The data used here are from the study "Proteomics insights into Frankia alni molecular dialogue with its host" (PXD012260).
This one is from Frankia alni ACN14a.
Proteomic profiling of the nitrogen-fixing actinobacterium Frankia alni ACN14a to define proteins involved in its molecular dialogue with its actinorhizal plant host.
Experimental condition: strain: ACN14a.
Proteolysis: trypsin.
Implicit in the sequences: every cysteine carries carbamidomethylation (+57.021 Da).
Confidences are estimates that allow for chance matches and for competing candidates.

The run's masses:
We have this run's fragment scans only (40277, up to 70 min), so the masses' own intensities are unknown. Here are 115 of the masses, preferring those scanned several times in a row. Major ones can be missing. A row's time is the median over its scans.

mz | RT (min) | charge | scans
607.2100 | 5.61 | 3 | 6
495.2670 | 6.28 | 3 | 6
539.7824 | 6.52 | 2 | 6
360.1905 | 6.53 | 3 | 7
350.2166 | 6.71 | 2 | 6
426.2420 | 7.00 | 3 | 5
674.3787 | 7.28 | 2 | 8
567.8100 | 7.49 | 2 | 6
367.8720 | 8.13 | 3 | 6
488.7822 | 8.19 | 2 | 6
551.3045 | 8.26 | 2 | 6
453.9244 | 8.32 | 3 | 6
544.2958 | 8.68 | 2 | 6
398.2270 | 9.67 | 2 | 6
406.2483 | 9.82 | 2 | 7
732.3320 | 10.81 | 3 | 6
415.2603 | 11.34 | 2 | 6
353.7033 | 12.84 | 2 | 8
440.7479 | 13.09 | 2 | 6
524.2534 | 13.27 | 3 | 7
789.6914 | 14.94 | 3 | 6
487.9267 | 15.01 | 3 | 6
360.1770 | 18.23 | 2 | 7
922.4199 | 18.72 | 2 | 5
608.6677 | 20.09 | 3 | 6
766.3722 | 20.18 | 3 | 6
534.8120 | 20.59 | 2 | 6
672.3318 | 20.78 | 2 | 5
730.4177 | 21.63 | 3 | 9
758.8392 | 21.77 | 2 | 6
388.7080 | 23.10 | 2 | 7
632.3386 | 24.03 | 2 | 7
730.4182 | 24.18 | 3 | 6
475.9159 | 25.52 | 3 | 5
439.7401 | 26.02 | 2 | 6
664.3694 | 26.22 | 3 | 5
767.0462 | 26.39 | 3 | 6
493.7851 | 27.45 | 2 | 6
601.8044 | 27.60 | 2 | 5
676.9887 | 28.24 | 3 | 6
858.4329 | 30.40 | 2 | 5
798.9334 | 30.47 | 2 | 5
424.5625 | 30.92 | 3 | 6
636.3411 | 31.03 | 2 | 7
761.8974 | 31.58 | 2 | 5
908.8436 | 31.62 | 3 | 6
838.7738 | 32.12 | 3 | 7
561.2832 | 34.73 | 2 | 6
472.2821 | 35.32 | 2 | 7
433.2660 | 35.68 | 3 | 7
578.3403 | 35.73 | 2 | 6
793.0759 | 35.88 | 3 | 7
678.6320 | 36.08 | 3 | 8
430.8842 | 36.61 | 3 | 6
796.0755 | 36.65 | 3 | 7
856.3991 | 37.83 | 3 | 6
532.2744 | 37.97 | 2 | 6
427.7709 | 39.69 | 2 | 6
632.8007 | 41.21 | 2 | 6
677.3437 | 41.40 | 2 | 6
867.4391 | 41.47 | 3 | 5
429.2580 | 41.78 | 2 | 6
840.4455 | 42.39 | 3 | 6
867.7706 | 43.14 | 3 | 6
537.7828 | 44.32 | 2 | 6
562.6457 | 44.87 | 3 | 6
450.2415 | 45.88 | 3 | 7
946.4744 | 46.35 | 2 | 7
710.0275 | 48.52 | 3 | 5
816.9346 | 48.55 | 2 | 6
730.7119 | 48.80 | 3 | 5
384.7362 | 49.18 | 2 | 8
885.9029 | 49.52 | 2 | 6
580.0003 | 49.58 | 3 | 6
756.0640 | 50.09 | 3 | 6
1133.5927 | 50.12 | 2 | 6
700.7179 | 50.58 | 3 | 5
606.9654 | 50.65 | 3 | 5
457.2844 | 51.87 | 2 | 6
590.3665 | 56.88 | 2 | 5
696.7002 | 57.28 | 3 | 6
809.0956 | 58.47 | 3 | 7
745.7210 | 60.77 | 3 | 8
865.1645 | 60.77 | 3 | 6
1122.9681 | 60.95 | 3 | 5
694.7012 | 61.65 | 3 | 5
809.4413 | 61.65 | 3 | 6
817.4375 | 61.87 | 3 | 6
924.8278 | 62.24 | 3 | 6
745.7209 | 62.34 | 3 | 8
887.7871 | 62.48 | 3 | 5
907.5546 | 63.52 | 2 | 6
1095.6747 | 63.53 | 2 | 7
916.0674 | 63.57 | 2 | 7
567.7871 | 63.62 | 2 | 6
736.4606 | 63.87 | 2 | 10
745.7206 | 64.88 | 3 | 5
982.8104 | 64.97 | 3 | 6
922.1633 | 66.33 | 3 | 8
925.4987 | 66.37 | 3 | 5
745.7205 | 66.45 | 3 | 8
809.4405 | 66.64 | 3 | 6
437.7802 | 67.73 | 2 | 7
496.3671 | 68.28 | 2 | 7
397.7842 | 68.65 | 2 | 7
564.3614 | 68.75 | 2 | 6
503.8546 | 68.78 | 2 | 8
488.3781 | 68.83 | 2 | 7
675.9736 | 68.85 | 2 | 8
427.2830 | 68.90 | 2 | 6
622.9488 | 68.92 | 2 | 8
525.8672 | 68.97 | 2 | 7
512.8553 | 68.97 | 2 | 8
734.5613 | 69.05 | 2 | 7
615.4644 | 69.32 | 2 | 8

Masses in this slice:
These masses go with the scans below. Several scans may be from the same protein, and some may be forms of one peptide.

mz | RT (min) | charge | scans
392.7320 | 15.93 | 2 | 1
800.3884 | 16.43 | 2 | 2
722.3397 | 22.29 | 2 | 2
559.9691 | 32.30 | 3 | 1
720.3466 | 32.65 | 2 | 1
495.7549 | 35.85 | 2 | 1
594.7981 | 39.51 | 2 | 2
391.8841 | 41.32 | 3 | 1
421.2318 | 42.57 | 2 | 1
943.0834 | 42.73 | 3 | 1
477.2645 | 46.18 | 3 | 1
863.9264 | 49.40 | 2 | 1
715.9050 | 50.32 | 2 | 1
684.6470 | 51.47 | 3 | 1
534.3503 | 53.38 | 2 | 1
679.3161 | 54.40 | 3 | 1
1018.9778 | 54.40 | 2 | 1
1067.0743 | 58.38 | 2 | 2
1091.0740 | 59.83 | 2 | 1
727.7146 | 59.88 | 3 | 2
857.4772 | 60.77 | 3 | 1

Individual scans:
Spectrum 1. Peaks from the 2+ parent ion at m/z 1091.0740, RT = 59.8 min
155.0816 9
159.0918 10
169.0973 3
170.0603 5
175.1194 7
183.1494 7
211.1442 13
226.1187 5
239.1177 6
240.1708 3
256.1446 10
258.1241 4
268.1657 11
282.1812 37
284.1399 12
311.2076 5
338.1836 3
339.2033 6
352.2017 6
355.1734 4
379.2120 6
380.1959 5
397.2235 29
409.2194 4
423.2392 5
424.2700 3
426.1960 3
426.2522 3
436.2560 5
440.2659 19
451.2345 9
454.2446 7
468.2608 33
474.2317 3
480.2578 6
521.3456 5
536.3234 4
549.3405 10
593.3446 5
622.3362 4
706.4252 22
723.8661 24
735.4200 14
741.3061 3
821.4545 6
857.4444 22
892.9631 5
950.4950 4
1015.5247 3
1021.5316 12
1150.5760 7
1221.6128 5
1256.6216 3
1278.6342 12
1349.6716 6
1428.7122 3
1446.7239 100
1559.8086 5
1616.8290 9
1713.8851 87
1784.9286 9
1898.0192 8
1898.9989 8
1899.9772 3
Labelled peaks:
- 175.1194: y1
- 338.1836: y2
- 409.2194: y3
- 480.2578: y4
- 593.3446: y5
- 706.4252: y6
- 821.4545: y7
- 950.4950: y8
- 1021.5316: y9
- 1150.5760: y10
- 1221.6128: y11
- 1278.6342: y12
- 1349.6716: y13
- 1446.7239: y14
- 723.8661: y14^2+
- 1559.8086: y15
- 1616.8290: y16
- 1713.8851: y17
- 857.4444: y17^2+
- 1784.9286: y18
- 892.9631: y18^2+
- 1898.0192: y19
- 284.1399: b2
- 397.2235: b3
- 468.2608: b4
- 622.3362: b6
- 735.4200: b7
- 1428.7122: y14-H2O
- 379.2120: b3-H2O
- 256.1446: a2
- 440.2659: a4
- 155.0816: int PG
- 169.0973: int AP
- 183.1494: int PL-CO
- 211.1442: int PL
- 226.1187: int APG
- 268.1657: int PGL
- 282.1812: int PLA
- 339.2033: int LAPG
- 426.1960: int PAGAE
- 436.2560: int PLAPG
- 549.3405: int PLAPGL
- 159.0918: Imm-W
Sequences that fit:
1. WPLAPGLPAGAEAEDILAAYR (99%)
From: Acireductone dioxygenase (mtnD, Q0RQV5)

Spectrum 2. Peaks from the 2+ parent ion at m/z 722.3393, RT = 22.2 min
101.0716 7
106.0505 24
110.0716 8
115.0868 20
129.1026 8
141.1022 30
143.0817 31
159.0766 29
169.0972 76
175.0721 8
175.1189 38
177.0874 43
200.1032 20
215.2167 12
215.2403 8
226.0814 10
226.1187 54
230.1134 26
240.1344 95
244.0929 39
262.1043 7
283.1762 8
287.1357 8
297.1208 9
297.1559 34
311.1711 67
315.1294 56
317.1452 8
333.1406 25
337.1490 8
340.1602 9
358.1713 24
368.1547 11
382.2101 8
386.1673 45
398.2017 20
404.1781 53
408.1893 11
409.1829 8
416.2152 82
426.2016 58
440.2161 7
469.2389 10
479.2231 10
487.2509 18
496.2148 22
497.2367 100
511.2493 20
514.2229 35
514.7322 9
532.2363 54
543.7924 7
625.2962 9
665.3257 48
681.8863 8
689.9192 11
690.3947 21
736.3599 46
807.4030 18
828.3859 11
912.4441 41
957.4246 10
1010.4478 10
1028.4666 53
Labelled peaks:
- 106.0505: y1
- 177.0874: y2
- 416.2152: y5
- 487.2509: y6
- 912.4441: y10
- 175.0721: b2
- 262.1043: b3
- 333.1406: b4
- 404.1781: b5
- 532.2363: b6
- 828.3859: b9
- 957.4246: b10
- 1028.4666: b11
- 159.0766: y2-H2O
- 230.1134: y3-H2O
- 398.2017: y5-H2O
- 469.2389: y6-H2O
- 244.0929: b3-H2O
- 315.1294: b4-H2O
- 386.1673: b5-H2O
- 514.2229: b6-H2O
- 1010.4478: b11-H2O
- 115.0868: int AA-CO
- 141.1022: int AP-CO
- 143.0817: int AA
- 169.0972: int AP
- 200.1032: int AQ
- 226.1187: int QP
- 240.1344: int APA
- 297.1559: int AQP
- 311.1711: int APAA
- 317.1452: int SSAA
- 358.1713: int SAAQ
- 426.2016: int PQAE
- 497.2367: int PQAEA
- 101.0716: Imm-Q
Sequences that fit:
1. SSSAAQPQAEAPAAAS (99%)
From: Acireductone dioxygenase (mtnD, Q0RQV5)

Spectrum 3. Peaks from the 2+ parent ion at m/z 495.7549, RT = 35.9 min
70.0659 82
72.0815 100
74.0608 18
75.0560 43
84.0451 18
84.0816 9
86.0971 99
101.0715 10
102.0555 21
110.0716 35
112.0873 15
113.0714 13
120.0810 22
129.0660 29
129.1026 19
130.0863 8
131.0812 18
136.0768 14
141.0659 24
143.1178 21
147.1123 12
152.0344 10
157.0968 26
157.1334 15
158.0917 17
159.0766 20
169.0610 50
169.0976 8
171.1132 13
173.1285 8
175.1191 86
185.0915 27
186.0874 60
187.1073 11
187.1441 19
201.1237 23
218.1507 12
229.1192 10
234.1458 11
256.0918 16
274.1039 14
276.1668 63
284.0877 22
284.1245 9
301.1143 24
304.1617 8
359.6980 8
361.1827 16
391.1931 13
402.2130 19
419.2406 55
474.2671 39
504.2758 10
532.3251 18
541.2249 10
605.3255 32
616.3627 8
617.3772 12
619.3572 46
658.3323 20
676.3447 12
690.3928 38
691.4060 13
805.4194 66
Labelled peaks:
- 175.1191: y1
- 419.2406: y3
- 532.3251: y4
- 619.3572: y5
- 690.3928: y6
- 805.4194: y7
- 186.0874: b2
- 301.1143: b3
- 402.2130: y3-NH3
- 169.0610: b2-NH3
- 284.0877: b3-NH3
- 158.0917: a2
- 131.0812: int AS-CO
- 141.0659: int AS-H2O
- 159.0766: int AS
- 173.1285: int SL-CO
- 201.1237: int SL
- 256.0918: int DAS-H2O
- 274.1039: int DAS
- 70.0659: Imm-P
- 84.0451: Imm-Q-NH3
- 86.0971: Imm-L/I
- 101.0715: Imm-Q
- 112.0873: Imm-R-NH3
- 120.0810: Imm-F
Sequences that fit:
1. GQDASLPFR (99%)
From: Lipoprotein (FRAAL6195, Q0RCK6)

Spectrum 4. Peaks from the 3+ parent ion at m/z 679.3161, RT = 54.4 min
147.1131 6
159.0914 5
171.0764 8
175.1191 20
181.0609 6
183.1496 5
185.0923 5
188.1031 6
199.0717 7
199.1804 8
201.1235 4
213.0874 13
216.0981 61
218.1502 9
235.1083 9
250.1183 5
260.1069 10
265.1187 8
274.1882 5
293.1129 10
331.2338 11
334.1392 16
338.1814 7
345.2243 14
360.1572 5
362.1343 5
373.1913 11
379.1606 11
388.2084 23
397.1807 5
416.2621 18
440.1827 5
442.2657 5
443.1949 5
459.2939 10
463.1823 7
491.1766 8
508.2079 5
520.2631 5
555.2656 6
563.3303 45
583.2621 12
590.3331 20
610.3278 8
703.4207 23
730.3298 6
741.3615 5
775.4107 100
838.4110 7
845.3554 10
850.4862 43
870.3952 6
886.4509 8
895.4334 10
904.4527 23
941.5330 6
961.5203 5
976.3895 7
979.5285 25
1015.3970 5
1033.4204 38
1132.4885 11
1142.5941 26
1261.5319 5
Labelled peaks:
- 175.1191: y1
- 274.1882: y2
- 345.2243: y3
- 416.2621: y4
- 563.3303: y5
- 775.4107: y7
- 388.2084: y7^2+
- 904.4527: y8
- 397.1807: b4
- 583.2621: b5
- 730.3298: b6
- 845.3554: b7
- 976.3895: b8
- 1033.4204: b9
- 1132.4885: b10
- 1261.5319: b11
- 508.2079: b9-H2O^2+
- 555.2656: a5
- 185.0923: int PD-CO
- 213.0874: int PD
- 334.1392: int DFA
- 360.1572: int PDF
- 159.0914: Imm-W
Sequences that fit:
1. GTTHWFDMGVEPDFAAVR (99%)
From: Acireductone dioxygenase (mtnD, Q0RQV5)
Likely also present: LIDDSKVVAVVGPMFSGATK/3 at m/z 678.70, with y1 147.1131, y7 741.3615, y8 838.4110, y9 895.4334, b9 941.5330

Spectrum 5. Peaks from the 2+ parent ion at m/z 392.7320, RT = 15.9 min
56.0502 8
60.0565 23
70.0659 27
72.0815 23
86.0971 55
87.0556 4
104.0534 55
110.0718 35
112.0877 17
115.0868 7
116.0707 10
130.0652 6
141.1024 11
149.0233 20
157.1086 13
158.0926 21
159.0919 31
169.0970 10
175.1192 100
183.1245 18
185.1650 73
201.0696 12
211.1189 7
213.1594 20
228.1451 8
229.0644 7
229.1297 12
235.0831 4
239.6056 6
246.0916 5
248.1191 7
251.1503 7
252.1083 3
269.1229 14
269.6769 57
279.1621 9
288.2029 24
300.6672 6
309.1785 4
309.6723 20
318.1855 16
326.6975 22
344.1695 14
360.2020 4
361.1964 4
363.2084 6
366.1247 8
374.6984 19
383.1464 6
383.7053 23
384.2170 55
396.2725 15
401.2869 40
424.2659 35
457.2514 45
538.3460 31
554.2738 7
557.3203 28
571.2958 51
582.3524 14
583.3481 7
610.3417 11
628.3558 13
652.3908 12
Labelled peaks: no ion series assigned
Sequences that fit: unassigned

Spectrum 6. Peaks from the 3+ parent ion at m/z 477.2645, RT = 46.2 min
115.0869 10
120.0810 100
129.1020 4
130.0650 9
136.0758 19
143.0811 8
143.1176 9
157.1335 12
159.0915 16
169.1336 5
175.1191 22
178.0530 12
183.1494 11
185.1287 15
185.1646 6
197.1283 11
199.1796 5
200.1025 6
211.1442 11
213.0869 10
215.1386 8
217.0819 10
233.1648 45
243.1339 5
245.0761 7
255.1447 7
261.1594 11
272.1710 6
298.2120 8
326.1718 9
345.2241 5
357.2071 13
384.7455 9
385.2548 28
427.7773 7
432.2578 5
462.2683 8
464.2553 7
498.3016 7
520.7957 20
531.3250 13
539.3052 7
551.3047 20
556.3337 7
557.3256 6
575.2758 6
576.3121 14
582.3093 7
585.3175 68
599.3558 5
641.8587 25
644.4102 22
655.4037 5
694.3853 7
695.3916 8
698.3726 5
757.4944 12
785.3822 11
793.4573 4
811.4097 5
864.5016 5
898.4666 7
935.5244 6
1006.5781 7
Labelled peaks:
- 175.1191: y1
- 272.1710: y2
- 385.2548: y3
- 357.2071: y6^2+
- 464.2553: y8^2+
- 520.7957: y9^2+
- 585.3175: y10^2+
- 641.8587: y11^2+
- 261.1594: b2
- 255.1447: y2-NH3
- 695.3916: y6-H2O
- 811.4097: y7-NH3
- 576.3121: y10-H2O^2+
- 233.1648: a2
- 183.1494: int LP-CO
- 211.1442: int LP
- 215.1386: int LE-CO
- 243.1339: int LE
- 326.1718: int DLP
- 120.0810: Imm-F
Sequences that fit:
1. FLELVDRGDLPR (99%)
From: Endonuclease (FRAAL1588, Q0RQD2)
Likely also present: VPIIVLSGR/2 at m/z 477.31, with b2 197.1283, y4 432.2578, y5 531.3250, y6 644.4102, y7 757.4944

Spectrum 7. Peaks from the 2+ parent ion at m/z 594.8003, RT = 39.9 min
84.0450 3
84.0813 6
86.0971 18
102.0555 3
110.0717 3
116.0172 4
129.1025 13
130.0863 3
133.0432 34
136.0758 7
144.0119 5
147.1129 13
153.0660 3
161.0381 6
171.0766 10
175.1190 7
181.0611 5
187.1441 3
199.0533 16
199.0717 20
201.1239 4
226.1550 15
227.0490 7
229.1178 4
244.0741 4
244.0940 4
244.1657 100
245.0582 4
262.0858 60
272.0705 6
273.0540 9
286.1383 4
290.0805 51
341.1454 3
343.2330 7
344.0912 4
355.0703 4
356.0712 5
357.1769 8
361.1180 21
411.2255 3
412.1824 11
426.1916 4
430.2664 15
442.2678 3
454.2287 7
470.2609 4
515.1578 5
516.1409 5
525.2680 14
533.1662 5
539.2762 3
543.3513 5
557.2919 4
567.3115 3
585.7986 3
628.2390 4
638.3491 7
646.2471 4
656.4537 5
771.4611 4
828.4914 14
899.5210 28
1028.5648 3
Labelled peaks:
- 147.1129: y1
- 244.1657: y2
- 343.2330: y3
- 430.2664: y4
- 543.3513: y5
- 771.4611: y7
- 828.4914: y8
- 899.5210: y9
- 1028.5648: y10
- 290.0805: b2
- 361.1180: b3
- 533.1662: b5
- 646.2471: b6
- 129.1025: y1-H2O
- 130.0863: y1-NH3
- 226.1550: y2-H2O
- 272.0705: b2-H2O
- 515.1578: b5-H2O
- 628.2390: b6-H2O
- 133.0432: a1
- 262.0858: a2
- 585.7986: prec-H2O^2+
- 201.1239: int IS
- 229.1178: int DL
- 244.0940: int AGD
- 286.1383: int GDL
- 357.1769: int AGDL
- 84.0450: Imm-E-H2O
- 84.0813: Imm-K-NH3
- 86.0971: Imm-L/I
- 102.0555: Imm-E
Sequences that fit:
1. CEAGDLISVPK (99%)
From: Acireductone dioxygenase (mtnD, Q0RQV5)

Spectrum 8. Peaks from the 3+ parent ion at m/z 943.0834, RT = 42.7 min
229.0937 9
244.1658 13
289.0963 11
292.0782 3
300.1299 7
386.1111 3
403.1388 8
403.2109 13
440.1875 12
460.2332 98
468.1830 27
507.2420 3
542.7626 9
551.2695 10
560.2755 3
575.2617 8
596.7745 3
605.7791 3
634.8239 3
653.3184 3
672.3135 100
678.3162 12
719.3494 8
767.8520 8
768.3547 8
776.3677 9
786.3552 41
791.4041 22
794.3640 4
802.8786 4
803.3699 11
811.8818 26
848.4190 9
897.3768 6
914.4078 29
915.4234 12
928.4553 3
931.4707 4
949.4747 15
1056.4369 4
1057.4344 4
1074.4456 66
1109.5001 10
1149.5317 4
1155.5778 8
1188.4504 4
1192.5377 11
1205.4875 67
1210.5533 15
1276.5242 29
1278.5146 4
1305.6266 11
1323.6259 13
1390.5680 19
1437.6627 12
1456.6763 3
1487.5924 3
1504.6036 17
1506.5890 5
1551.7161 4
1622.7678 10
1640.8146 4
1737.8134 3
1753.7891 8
Labelled peaks:
- 403.2109: y3
- 460.2332: y4
- 575.2617: y5
- 672.3135: y6
- 786.3552: y7
- 914.4078: y8
- 1074.4456: y9
- 1205.4875: y10
- 1276.5242: y11
- 1390.5680: y12
- 1504.6036: y13
- 468.1830: b5
- 678.3162: b7
- 791.4041: b8
- 848.4190: b9
- 949.4747: b10
- 1109.5001: b11
- 1210.5533: b12
- 605.7791: b12^2+
- 1323.6259: b13
- 1437.6627: b14
- 719.3494: b14^2+
- 1551.7161: b15
- 776.3677: b15^2+
- 1622.7678: b16
- 811.8818: b16^2+
- 1753.7891: b17
- 768.3547: y7-H2O
- 897.3768: y8-NH3
- 1056.4369: y9-H2O
- 1057.4344: y9-NH3
- 1188.4504: y10-NH3
- 1487.5924: y13-NH3
- 931.4707: b10-H2O
- 1192.5377: b12-H2O
- 596.7745: b12-H2O^2+
- 1305.6266: b13-H2O
- 653.3184: b13-H2O^2+
- 767.8520: b15-NH3^2+
- 802.8786: b16-H2O^2+
- 803.3699: b16-NH3^2+
- 440.1875: a5
- 229.0937: int NN
- 289.0963: int CQ
- 292.0782: int MC
- 300.1299: int NNA
- 403.1388: int CQN
Sequences that fit:
1. SEGGHPLLGTCTLNNAMCQNPDGPMR (99%)
From: Lipoprotein (FRAAL6195, Q0RCK6)

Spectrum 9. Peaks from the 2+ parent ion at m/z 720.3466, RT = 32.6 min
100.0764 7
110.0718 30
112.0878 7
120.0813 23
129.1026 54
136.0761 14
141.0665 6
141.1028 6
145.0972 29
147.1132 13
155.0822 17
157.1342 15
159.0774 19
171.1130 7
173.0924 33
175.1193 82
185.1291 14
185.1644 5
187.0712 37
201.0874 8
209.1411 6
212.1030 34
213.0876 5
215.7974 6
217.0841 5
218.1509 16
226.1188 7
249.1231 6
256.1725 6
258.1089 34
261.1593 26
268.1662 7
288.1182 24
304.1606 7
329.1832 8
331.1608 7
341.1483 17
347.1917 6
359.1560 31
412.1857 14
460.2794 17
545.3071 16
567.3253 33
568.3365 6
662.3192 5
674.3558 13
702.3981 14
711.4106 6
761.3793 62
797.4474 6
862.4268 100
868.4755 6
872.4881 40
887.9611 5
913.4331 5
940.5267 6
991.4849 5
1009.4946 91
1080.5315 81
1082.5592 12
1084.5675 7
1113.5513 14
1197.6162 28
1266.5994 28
Labelled peaks: no ion series assigned
Sequences that fit: unidentified
Several fragments fit a peptide of similar m/z: ATGEAFTSEQLER/2 at m/z 719.84, with b2 173.0924, y1 175.1193, y2 304.1606, b4 359.1560, y4 545.3071, y6 761.3793, y7 862.4268, y8 1009.4946, y9 1080.5315, y11 1266.5994

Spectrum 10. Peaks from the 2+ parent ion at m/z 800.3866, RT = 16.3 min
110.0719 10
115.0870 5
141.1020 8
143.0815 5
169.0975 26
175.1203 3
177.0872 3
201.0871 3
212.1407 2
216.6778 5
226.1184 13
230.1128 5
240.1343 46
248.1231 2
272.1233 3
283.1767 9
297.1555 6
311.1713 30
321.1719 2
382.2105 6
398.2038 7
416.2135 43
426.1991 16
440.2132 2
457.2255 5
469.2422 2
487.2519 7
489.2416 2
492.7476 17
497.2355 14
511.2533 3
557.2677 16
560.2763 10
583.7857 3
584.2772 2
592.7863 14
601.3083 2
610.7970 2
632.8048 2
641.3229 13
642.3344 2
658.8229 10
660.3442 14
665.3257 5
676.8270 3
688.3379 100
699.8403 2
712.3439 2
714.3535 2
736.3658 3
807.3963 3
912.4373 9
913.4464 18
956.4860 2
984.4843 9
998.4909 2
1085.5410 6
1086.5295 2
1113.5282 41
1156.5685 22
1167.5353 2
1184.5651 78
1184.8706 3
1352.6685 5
Against scan 2, this peptide measures about 156.09 Da heavier. Recurring here: that scan's y2, y5, y6 and y10. Moved by the same mass: that scan's b4 to 489.2416 (b5 here), b5 to 560.2763 (b6 here), b6 to 688.3379 (b7 here), b9 to 984.4843 (b10 here), b10 to 1113.5282 (b11 here).
Labelled peaks:
- 177.0872: y2
- 248.1231: y3
- 416.2135: y5
- 487.2519: y6
- 912.4373: y10
- 489.2416: b5
- 560.2763: b6
- 688.3379: b7
- 913.4464: b9
- 457.2255: b9^2+
- 984.4843: b10
- 492.7476: b10^2+
- 1113.5282: b11
- 557.2677: b11^2+
- 1184.5651: b12
- 592.7863: b12^2+
- 1352.6685: b14
- 676.8270: b14^2+
- 712.3439: b15^2+
- 230.1128: y3-H2O
- 398.2038: y5-H2O
- 469.2422: y6-H2O
- 1167.5353: b12-NH3
- 583.7857: b12-H2O^2+
- 584.2772: b12-NH3^2+
- 632.8048: b13-NH3^2+
- 660.3442: a7
- 956.4860: a10
- 1156.5685: a12
- 115.0870: int AA-CO
- 141.1020: int AP-CO
- 143.0815: int AA
- 169.0975: int AP
- 201.0871: int AE
- 226.1184: int QP
- 240.1343: int APA
- 272.1233: int AEA
- 297.1555: int AQP
- 311.1713: int APAA
- 426.1991: int PQAE
- 497.2355: int PQAEA
Sequences that fit:
1. RSSSAAQPQAEAPAAAS (99%)
From: Acireductone dioxygenase (mtnD, Q0RQV5)

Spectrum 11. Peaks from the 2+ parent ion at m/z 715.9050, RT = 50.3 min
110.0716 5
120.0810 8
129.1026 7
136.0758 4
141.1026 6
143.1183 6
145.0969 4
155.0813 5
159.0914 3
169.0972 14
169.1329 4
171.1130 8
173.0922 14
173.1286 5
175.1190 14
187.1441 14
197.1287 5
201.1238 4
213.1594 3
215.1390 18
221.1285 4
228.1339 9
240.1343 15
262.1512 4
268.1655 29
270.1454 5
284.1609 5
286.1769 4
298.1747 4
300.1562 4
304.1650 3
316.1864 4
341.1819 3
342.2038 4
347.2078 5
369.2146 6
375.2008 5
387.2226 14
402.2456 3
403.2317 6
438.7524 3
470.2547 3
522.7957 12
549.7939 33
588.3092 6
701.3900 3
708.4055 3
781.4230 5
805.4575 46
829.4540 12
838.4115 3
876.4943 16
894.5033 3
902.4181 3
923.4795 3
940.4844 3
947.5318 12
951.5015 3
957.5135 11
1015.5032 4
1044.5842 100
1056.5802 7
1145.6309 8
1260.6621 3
Labelled peaks:
- 175.1190: y1
- 708.4055: y6
- 805.4575: y7
- 403.2317: y7^2+
- 876.4943: y8
- 438.7524: y8^2+
- 947.5318: y9
- 1044.5842: y10
- 522.7957: y10^2+
- 1145.6309: y11
- 173.0922: b2
- 286.1769: b3
- 387.2226: b4
- 155.0813: b2-H2O
- 268.1655: b3-H2O
- 369.2146: b4-H2O
- 145.0969: a2
- 141.1026: int PA-CO
- 169.0972: int PA
- 187.1441: int TL-CO
- 197.1287: int TL-H2O
- 215.1390: int TL
- 240.1343: int PAA
- 270.1454: int TPA
- 298.1747: int TLT-H2O
- 316.1864: int TLT
- 341.1819: int TPAA
- 120.0810: Imm-F
Sequences that fit:
1. ATLTPAAPTATLFR (99%)
From: Lipoprotein (FRAAL6195, Q0RCK6)
Likely also present: AVGFVQGAIGEAVGR/2 at m/z 715.89, with b2 171.1130, b3 228.1339, b4 375.2008, y4 402.2456, y6 588.3092, y7 701.3900, y9 829.4540, y10 957.5135, y11 1056.5802, y13 1260.6621

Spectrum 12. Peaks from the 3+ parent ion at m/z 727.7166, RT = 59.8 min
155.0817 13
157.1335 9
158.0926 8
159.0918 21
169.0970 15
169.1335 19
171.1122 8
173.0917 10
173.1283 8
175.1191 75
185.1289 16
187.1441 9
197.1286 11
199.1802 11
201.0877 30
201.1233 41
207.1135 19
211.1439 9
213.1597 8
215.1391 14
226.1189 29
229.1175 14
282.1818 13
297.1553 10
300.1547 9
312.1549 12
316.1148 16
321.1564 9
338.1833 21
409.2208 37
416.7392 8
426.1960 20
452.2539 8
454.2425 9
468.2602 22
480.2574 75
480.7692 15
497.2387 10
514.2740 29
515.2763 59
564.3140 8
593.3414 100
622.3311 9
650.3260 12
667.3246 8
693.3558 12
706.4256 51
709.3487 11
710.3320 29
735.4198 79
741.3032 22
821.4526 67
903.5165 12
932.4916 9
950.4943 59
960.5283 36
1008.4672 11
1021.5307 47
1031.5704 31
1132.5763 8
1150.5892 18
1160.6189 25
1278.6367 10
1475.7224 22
Same neutral mass as scan 1, at another charge and at about the same time. Shared peaks include scan 1's y4, y5, y6, y7, y8, y9, y10 and y12.
Labelled peaks:
- 175.1191: y1
- 338.1833: y2
- 409.2208: y3
- 480.2574: y4
- 593.3414: y5
- 706.4256: y6
- 821.4526: y7
- 950.4943: y8
- 1021.5307: y9
- 1150.5892: y10
- 1278.6367: y12
- 468.2602: b4
- 622.3311: b6
- 735.4198: b7
- 903.5165: b9
- 960.5283: b10
- 1031.5704: b11
- 1160.6189: b12
- 1475.7224: b15
- 158.0926: y1-NH3
- 321.1564: y2-NH3
- 932.4916: y8-H2O
- 1132.5763: y10-H2O
- 155.0817: int PG
- 157.1335: int LA-CO
- 169.0970: int AP
- 171.1122: int GL
- 173.0917: int AE-CO
- 185.1289: int LA
- 201.0877: int AE
- 201.1233: int DI-CO
- 211.1439: int PL
- 226.1189: int APG
- 229.1175: int DI
- 282.1818: int PLA
- 297.1553: int PAGA
- 316.1148: int AED
- 426.1960: int PAGAE
- 497.2387: int PAGAEA
- 159.0918: Imm-W
Sequences that fit:
1. WPLAPGLPAGAEAEDILAAYR (95%)
From: Acireductone dioxygenase (mtnD, Q0RQV5)

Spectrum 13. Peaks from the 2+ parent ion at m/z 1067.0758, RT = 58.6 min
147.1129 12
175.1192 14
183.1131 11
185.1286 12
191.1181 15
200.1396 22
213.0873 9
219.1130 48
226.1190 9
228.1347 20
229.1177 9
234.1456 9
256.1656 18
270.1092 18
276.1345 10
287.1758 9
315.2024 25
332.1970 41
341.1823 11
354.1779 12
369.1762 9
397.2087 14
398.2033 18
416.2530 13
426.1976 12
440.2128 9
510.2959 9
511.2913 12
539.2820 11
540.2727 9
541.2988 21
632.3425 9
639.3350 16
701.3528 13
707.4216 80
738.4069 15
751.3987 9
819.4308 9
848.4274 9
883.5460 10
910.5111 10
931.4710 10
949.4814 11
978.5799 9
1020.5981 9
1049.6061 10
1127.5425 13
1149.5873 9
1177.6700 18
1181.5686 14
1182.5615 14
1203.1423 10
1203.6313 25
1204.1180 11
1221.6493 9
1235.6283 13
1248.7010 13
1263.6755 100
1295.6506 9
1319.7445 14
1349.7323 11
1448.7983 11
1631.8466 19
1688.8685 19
Labelled peaks:
- 147.1129: y1
- 315.2024: y3
- 416.2530: y4
- 910.5111: y8
- 1263.6755: y11
- 632.3425: y11^2+
- 1631.8466: y15
- 1688.8685: y16
- 219.1130: b2
- 332.1970: b3
- 200.1396: y2-H2O
- 1149.5873: y10-NH3
- 191.1181: a2
- 270.1092: int GPD
- 354.1779: int PQQ
- 369.1762: int PDGV
Sequences that fit:
1. AFLLGPDGVPQQSFLFTPAK (90%)
From: Lipoprotein (FRAAL6195, Q0RCK6)
Likely also present: QVIDTQVQEQLIVELYSK/2 at m/z 1067.07, with b2 228.1347, y2 234.1456, y3 397.2087, y4 510.2959, y5 639.3350, y6 738.4069, y11 1349.7323, y12 1448.7983

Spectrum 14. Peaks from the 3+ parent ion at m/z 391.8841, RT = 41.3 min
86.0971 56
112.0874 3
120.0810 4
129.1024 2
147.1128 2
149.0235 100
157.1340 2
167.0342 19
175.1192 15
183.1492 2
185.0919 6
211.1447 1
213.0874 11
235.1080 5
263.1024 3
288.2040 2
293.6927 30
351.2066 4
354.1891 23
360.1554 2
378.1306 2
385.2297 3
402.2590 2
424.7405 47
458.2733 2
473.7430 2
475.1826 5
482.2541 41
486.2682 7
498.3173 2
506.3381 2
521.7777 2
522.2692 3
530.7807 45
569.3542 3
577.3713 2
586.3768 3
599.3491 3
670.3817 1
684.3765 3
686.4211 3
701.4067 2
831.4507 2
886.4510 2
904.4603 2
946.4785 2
Labelled peaks:
- 175.1192: y1
- 402.2590: y3
- 586.3768: y5
- 293.6927: y5^2+
- 701.4067: y6
- 351.2066: y6^2+
- 424.7405: y7^2+
- 482.2541: y8^2+
- 530.7807: y9^2+
- 354.1891: y9^3+
- 211.1447: b2
- 385.2297: y3-NH3
- 498.3173: y4-NH3
- 569.3542: y5-NH3
- 684.3765: y6-NH3
- 831.4507: y7-NH3
- 946.4785: y8-NH3
- 473.7430: y8-NH3^2+
- 521.7777: y9-H2O^2+
- 522.2692: y9-NH3^2+
- 183.1492: a2
- 185.0919: int PD-CO
- 213.0874: int PD
- 235.1080: int DF-CO
- 263.1024: int DF
- 360.1554: int PDF
- 378.1306: int DFD
- 475.1826: int PDFD
- 86.0971: Imm-L/I
- 112.0874: Imm-R-NH3
- 120.0810: Imm-F
Sequences that fit:
1. IPDFDALARR (99%)
From: Acireductone dioxygenase (mtnD, Q0RQV5)
Likely also present: RVTEIAIVFK/3 at m/z 392.58, with y1 147.1128, b4 486.2682, y4 506.3381, y5 577.3713, b5 599.3491

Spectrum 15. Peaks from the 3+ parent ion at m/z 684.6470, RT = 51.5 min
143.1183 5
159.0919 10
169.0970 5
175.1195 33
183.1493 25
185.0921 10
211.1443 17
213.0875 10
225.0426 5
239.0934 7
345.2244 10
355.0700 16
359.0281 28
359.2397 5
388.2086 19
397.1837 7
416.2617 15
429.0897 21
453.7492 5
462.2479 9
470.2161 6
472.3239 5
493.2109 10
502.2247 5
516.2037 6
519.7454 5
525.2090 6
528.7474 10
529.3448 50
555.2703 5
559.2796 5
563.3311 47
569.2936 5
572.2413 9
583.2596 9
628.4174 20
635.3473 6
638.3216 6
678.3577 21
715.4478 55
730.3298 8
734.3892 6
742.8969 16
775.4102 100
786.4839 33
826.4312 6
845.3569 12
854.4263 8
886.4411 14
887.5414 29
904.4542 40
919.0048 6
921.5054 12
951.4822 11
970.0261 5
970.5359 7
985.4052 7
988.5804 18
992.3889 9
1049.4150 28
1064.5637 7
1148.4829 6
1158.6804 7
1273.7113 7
Relative to scan 4, this peptide measures about 15.99 Da heavier. The peaks in common include that scan's b7, y1, y3, y4, y5, y7, y7^2+ and y8. Moved by the same mass: scan 4's b8 to 992.3889, b9 to 1049.4150, b10 to 1148.4829.
Labelled peaks:
- 175.1195: y1
- 345.2244: y3
- 416.2617: y4
- 563.3311: y5
- 678.3577: y6
- 775.4102: y7
- 388.2086: y7^2+
- 904.4542: y8
- 397.1837: b4
- 583.2596: b5
- 730.3298: b6
- 845.3569: b7
- 992.3889: b8
- 1049.4150: b9
- 525.2090: b9^2+
- 1148.4829: b10
- 886.4411: y8-H2O
- 516.2037: b9-H2O^2+
- 555.2703: a5
- 185.0921: int PD-CO
- 213.0875: int PD
- 159.0919: Imm-W
Sequences that fit:
1. GTTHWFDM(+15.99)GVEPDFAAVR (99%)
From: Acireductone dioxygenase (mtnD, Q0RQV5)
Likely also present: IPPEKDVDGLTTASVGLLAR/3 at m/z 684.72, with b2 211.1443, y3 359.2397, y4 472.3239, y5 529.3448, y6 628.4174, y7 715.4478, y8 786.4839, b9 951.4822, y10 988.5804, b10 1064.5637, y12 1158.6804, y13 1273.7113

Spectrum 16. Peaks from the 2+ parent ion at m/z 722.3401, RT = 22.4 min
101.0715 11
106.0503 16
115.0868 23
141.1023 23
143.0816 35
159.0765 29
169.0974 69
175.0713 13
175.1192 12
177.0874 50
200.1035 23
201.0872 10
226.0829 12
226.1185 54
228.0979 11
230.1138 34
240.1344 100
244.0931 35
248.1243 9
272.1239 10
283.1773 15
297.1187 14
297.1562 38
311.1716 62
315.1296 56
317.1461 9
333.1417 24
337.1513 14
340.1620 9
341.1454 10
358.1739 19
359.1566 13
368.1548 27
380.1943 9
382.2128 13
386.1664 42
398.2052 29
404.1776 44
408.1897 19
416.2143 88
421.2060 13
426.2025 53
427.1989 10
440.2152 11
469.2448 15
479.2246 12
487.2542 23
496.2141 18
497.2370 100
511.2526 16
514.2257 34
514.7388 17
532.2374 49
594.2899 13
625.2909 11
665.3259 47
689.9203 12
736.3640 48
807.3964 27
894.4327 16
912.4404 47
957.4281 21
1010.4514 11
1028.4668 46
Same precursor as scan 2 and at about the same time. Shared peaks include scan 2's b6, b10, b11, y1, y2, y5, y6 and y10.
Labelled peaks:
- 106.0503: y1
- 177.0874: y2
- 248.1243: y3
- 416.2143: y5
- 487.2542: y6
- 912.4404: y10
- 175.0713: b2
- 333.1417: b4
- 404.1776: b5
- 532.2374: b6
- 957.4281: b10
- 1028.4668: b11
- 159.0765: y2-H2O
- 230.1138: y3-H2O
- 398.2052: y5-H2O
- 469.2448: y6-H2O
- 894.4327: y10-H2O
- 244.0931: b3-H2O
- 315.1296: b4-H2O
- 386.1664: b5-H2O
- 514.2257: b6-H2O
- 1010.4514: b11-H2O
- 115.0868: int AA-CO
- 141.1023: int AP-CO
- 143.0816: int AA
- 169.0974: int AP
- 200.1035: int AQ
- 201.0872: int AE
- 226.1185: int QP
- 240.1344: int APA
- 272.1239: int AEA
- 297.1562: int AQP
- 311.1716: int APAA
- 317.1461: int SSAA
- 358.1739: int SAAQ
- 497.2370: int PQAEA
- 594.2899: int PQAEAP
- 101.0715: Imm-Q
Sequences that fit:
1. SSSAAQPQAEAPAAAS (99%)
From: Acireductone dioxygenase (mtnD, Q0RQV5)

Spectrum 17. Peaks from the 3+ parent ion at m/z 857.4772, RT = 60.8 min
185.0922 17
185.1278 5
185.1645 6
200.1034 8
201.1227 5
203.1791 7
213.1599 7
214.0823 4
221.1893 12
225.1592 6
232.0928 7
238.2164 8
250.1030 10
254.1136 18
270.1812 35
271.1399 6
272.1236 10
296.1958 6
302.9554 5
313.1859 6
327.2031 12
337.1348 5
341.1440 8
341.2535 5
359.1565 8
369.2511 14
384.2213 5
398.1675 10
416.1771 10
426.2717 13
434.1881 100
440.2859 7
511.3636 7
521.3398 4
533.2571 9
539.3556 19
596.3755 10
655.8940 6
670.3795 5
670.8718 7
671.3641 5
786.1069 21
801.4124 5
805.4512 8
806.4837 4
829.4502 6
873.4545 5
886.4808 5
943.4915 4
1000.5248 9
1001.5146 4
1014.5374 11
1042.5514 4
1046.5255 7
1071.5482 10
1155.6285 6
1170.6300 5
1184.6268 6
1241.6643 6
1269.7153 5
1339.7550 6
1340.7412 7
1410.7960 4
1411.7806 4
Labelled peaks:
- 250.1030: y3
- 337.1348: y4
- 434.1881: y5
- 533.2571: y6
- 270.1812: b3
- 369.2511: b4
- 426.2717: b5
- 539.3556: b6
- 596.3755: b7
- 1155.6285: b12
- 1339.7550: b14
- 1410.7960: b15
- 232.0928: y3-H2O
- 416.1771: y5-H2O
- 521.3398: b6-H2O
- 341.2535: a4
- 511.3636: a6
- 185.0922: int PS
- 185.1278: int LA
- 185.1645: int VI-CO
- 200.1034: int AQ
- 201.1227: int LS
- 213.1599: int VI
- 254.1136: int PSS-H2O
- 271.1399: int AAQ
- 272.1236: int PSS
- 313.1859: int QAL
- 327.2031: int VGLG
- 359.1565: int PSSS
- 384.2213: int LAAQ
Sequences that fit:
1. GVIVGLGPLGYELAAQALLSLVPSSSG as its M+2 isotope (70%)
2. GVIVGLGPLGYELAAQ(+0.98)ALLSLVPSSSG as its M+1 isotope (20%)
Deamidation and a 13C precursor both add about 1 Da.
From: 3-dehydroquinate dehydratase (aroD, Q0RS87)

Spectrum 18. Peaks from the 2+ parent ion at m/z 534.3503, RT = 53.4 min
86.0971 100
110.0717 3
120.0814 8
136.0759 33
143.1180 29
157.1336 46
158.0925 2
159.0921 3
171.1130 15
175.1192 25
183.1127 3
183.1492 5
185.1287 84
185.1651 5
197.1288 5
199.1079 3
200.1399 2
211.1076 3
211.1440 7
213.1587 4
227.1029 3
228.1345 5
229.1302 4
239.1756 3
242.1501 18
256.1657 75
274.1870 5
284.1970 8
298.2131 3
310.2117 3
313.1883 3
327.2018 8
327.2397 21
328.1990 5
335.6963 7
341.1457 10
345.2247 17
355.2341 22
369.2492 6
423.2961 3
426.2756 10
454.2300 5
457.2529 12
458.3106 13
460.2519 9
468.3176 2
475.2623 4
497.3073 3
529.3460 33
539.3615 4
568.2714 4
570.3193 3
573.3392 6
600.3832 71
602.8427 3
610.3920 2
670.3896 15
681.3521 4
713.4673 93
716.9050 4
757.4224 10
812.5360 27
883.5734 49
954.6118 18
Labelled peaks:
- 175.1192: y1
- 274.1870: y2
- 345.2247: y3
- 458.3106: y4
- 529.3460: y5
- 600.3832: y6
- 713.4673: y7
- 812.5360: y8
- 883.5734: y9
- 954.6118: y10
- 185.1287: b2
- 256.1657: b3
- 355.2341: b4
- 468.3176: b5
- 610.3920: b7
- 158.0925: y1-NH3
- 328.1990: y3-NH3
- 157.1336: a2
- 327.2397: a4
- 143.1180: int AV-CO
- 171.1130: int AV
- 185.1651: int VL-CO
- 213.1587: int VL
- 242.1501: int AAV
- 284.1970: int AVL
- 327.2018: int AAIA
- 369.2492: int LAAI
- 86.0971: Imm-L/I
Sequences that fit:
1. IAAVLAAIAVR (99%)
From: Acireductone dioxygenase (mtnD, Q0RQV5)

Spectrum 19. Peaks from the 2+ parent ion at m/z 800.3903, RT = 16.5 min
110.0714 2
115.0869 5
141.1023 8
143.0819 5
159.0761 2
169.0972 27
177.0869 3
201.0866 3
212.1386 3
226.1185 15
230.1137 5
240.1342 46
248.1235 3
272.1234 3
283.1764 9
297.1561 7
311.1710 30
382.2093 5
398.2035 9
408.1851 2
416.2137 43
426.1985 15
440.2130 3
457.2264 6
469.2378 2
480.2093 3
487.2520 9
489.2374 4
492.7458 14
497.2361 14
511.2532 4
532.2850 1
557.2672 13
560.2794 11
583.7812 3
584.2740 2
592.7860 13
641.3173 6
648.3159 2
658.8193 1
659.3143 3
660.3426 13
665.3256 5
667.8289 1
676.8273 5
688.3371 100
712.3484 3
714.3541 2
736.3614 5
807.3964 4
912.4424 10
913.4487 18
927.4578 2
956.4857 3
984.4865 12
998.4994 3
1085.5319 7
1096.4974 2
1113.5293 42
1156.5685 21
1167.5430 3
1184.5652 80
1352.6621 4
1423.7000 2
The same precursor as scan 10 and at about the same time. Recurring here: that scan's b14, b14^2+, b15^2+, y2, y3, y5, y6 and y10.
Labelled peaks:
- 177.0869: y2
- 248.1235: y3
- 416.2137: y5
- 487.2520: y6
- 912.4424: y10
- 489.2374: b5
- 560.2794: b6
- 688.3371: b7
- 913.4487: b9
- 457.2264: b9^2+
- 984.4865: b10
- 492.7458: b10^2+
- 1113.5293: b11
- 557.2672: b11^2+
- 1184.5652: b12
- 592.7860: b12^2+
- 641.3173: b13^2+
- 1352.6621: b14
- 676.8273: b14^2+
- 1423.7000: b15
- 712.3484: b15^2+
- 159.0761: y2-H2O
- 230.1137: y3-H2O
- 398.2035: y5-H2O
- 469.2378: y6-H2O
- 1096.4974: b11-NH3
- 1167.5430: b12-NH3
- 583.7812: b12-H2O^2+
- 584.2740: b12-NH3^2+
- 667.8289: b14-H2O^2+
- 532.2850: a6
- 660.3426: a7
- 956.4857: a10
- 1085.5319: a11
- 1156.5685: a12
- 115.0869: int AA-CO
- 141.1023: int AP-CO
- 143.0819: int AA
- 169.0972: int AP
- 201.0866: int AE
- 226.1185: int QP
- 240.1342: int APA
- 272.1234: int AEA
- 297.1561: int AQP
- 311.1710: int APAA
- 426.1985: int PQAE
- 497.2361: int PQAEA
Sequences that fit:
1. RSSSAAQPQAEAPAAAS (99%)
From: Acireductone dioxygenase (mtnD, Q0RQV5)

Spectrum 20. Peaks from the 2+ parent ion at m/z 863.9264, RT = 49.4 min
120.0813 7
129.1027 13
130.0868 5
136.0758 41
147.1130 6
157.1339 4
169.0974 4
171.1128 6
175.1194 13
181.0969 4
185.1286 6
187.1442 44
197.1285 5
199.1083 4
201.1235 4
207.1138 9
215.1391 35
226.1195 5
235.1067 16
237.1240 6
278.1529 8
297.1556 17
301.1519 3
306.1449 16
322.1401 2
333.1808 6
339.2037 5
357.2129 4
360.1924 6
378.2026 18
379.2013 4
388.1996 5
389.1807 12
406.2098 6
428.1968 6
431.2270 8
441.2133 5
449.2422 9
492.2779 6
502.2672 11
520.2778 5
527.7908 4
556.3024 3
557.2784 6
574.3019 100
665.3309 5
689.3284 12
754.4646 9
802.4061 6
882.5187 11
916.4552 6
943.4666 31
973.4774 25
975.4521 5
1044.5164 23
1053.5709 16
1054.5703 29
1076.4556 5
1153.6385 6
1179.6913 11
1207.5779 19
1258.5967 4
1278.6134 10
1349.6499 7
Labelled peaks:
- 147.1130: y1
- 278.1529: y2
- 406.2098: y3
- 574.3019: y5
- 689.3284: y6
- 802.4061: y7
- 916.4552: y8
- 973.4774: y9
- 1044.5164: y10
- 1207.5779: y11
- 1278.6134: y12
- 1349.6499: y13
- 215.1391: b2
- 378.2026: b3
- 449.2422: b4
- 520.2778: b5
- 129.1027: y1-H2O
- 130.0868: y1-NH3
- 388.1996: y3-H2O
- 557.2784: y5-NH3
- 197.1285: b2-H2O
- 360.1924: b3-H2O
- 431.2270: b4-H2O
- 502.2672: b5-H2O
- 665.3309: b6-H2O
- 187.1442: a2
- 492.2779: a5
- 169.0974: int PA
- 207.1138: int YA-CO
- 235.1067: int YA
- 297.1556: int PAQ
- 306.1449: int YAA
- 428.1968: int PAQM
- 136.0758: Imm-Y
Sequences that fit:
1. TLYAAYAGNLDPAQMK (99%)
From: Gamma-glutamylcyclotransferase (FRAAL1205, Q0RRF2)

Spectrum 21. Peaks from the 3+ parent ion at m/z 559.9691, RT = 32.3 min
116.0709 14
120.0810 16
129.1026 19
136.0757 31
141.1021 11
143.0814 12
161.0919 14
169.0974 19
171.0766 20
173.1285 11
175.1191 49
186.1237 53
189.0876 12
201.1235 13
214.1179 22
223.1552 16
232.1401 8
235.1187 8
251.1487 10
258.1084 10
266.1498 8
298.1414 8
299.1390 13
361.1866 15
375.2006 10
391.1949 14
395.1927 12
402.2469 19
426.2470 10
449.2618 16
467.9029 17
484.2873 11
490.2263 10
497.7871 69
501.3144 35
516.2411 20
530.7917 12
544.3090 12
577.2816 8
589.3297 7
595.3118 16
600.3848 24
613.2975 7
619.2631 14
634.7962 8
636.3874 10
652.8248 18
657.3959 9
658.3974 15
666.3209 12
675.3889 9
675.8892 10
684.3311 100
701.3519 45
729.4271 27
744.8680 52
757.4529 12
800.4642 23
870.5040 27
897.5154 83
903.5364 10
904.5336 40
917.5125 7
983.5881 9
Labelled peaks:
- 175.1191: y1
- 402.2469: y3
- 501.3144: y4
- 600.3848: y5
- 729.4271: y6
- 800.4642: y7
- 897.5154: y8
- 449.2618: y8^2+
- 497.7871: y9^2+
- 516.2411: b6
- 613.2975: b7
- 684.3311: b8
- 391.1949: b9^2+
- 484.2873: y4-NH3
- 666.3209: b8-H2O
- 141.1021: int AP-CO
- 169.0974: int AP
- 266.1498: int PAP
- 298.1414: int PAE
- 395.1927: int PPAE
Sequences that fit:
1. GSGDKAPAPPAEVVLNR (99%)
From: Lipoprotein (FRAAL6195, Q0RCK6)

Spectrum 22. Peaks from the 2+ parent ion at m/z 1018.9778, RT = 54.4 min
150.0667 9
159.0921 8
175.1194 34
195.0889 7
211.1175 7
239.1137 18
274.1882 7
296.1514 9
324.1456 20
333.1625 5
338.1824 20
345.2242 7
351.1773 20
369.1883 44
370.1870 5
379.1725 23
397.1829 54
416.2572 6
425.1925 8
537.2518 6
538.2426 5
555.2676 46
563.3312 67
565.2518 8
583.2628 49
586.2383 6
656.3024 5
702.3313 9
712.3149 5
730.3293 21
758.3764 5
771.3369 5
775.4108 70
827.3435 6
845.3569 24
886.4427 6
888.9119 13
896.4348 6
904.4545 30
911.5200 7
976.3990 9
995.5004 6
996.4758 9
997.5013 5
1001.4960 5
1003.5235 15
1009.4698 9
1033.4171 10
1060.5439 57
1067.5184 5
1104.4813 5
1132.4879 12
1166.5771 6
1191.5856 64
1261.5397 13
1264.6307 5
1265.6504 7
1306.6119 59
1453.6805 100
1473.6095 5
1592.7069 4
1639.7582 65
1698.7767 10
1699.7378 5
Labelled peaks:
- 175.1194: y1
- 274.1882: y2
- 345.2242: y3
- 416.2572: y4
- 563.3312: y5
- 775.4108: y7
- 904.4545: y8
- 1003.5235: y9
- 1060.5439: y10
- 1191.5856: y11
- 1306.6119: y12
- 1453.6805: y13
- 1639.7582: y14
- 888.9119: y15^2+
- 397.1829: b4
- 583.2628: b5
- 730.3293: b6
- 845.3569: b7
- 976.3990: b8
- 1033.4171: b9
- 1132.4879: b10
- 1261.5397: b11
- 1473.6095: b13
- 758.3764: y7-NH3
- 886.4427: y8-H2O
- 379.1725: b4-H2O
- 565.2518: b5-H2O
- 712.3149: b6-H2O
- 827.3435: b7-H2O
- 369.1883: a4
- 555.2676: a5
- 702.3313: a6
- 1009.4698: prec-H2O^2+
- 211.1175: int TH-CO
- 239.1137: int TH
- 296.1514: int HW-CO
- 324.1456: int HW
- 425.1925: int THW
- 586.2383: int HWFD
- 159.0921: Imm-W
Sequences that fit:
1. GTTHWFDMGVEPDFAAVR as its M+1 isotope (99%)
From: Acireductone dioxygenase (mtnD, Q0RQV5)

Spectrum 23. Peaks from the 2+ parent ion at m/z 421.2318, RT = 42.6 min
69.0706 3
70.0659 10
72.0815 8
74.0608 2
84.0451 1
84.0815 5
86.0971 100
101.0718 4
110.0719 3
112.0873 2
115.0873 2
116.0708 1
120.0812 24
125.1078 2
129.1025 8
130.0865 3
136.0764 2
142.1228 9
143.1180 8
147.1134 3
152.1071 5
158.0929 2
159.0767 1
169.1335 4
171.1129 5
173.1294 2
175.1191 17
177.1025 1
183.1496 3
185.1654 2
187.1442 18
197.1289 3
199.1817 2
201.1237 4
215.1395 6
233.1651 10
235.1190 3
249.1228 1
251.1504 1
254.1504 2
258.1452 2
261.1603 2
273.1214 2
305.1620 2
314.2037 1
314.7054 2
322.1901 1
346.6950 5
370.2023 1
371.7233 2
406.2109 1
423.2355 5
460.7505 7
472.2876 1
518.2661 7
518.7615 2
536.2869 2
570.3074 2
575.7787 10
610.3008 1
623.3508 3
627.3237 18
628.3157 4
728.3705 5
Labelled peaks:
- 175.1191: y1
- 322.1901: y2
- 423.2355: y3
- 570.3074: y4
- 627.3237: y5
- 728.3705: y6
- 215.1395: b2
- 158.0929: y1-NH3
- 305.1620: y2-NH3
- 406.2109: y3-NH3
- 610.3008: y5-NH3
- 197.1289: b2-H2O
- 254.1504: b3-H2O
- 187.1442: a2
- 159.0767: int TG
- 249.1228: int FT
- 74.0608: Imm-T
- 86.0971: Imm-L/I
- 112.0873: Imm-R-NH3
- 120.0812: Imm-F
Sequences that fit:
1. LTGFTFR (99%)
From: Lipoprotein (FRAAL6195, Q0RCK6)

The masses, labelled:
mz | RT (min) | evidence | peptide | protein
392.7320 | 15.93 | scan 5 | unlabelled | -
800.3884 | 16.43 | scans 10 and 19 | RSSSAAQPQAEAPAAAS | mtnD
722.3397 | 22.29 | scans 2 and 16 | SSSAAQPQAEAPAAAS | mtnD
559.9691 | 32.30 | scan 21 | GSGDKAPAPPAEVVLNR | Lipoprotein (Q0RCK6)
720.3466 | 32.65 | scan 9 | unlabelled | -
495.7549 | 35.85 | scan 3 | GQDASLPFR | Lipoprotein (Q0RCK6)
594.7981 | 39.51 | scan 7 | CEAGDLISVPK | mtnD
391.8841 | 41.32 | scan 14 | IPDFDALARR | mtnD
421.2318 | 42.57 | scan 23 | LTGFTFR | Lipoprotein (Q0RCK6)
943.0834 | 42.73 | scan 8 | SEGGHPLLGTCTLNNAMCQNPDGPMR | Lipoprotein (Q0RCK6)
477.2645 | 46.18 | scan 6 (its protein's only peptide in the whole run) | FLELVDRGDLPR | Endonuclease (Q0RQD2) (rests on one peptide)
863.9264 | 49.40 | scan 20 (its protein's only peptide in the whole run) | TLYAAYAGNLDPAQMK | Gamma-glutamylcyclotransferase (Q0RRF2) (rests on one peptide)
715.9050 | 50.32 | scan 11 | ATLTPAAPTATLFR | Lipoprotein (Q0RCK6)
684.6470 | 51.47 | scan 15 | GTTHWFDM(+15.99)GVEPDFAAVR | mtnD
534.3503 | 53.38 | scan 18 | IAAVLAAIAVR | mtnD
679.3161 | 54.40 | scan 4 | GTTHWFDMGVEPDFAAVR | mtnD
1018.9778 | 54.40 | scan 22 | GTTHWFDMGVEPDFAAVR as its M+1 isotope | mtnD
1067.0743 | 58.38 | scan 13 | AFLLGPDGVPQQSFLFTPAK | Lipoprotein (Q0RCK6)
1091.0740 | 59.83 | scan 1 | WPLAPGLPAGAEAEDILAAYR | mtnD
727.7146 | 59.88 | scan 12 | WPLAPGLPAGAEAEDILAAYR | mtnD
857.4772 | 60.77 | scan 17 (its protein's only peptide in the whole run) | GVIVGLGPLGYELAAQALLSLVPSSSG as its M+2 isotope (uncertain) | aroD (rests on one peptide)

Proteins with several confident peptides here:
- Scans 1, 2, 4, 7, 10, 12, 14, 15, 16, 18, 19 and 22: 7 peptides of Acireductone dioxygenase (mtnD, Q0RQV5). These scans cover residues 25-35, 39-59, 132-160 and 181-206 of its 206 residues.
- Scans 3, 8, 11, 13, 21 and 23: 6 peptides of Lipoprotein (FRAAL6195, Q0RCK6). These scans cover residues 26-51, 135-141, 280-305 and 457-490 of its 496 residues.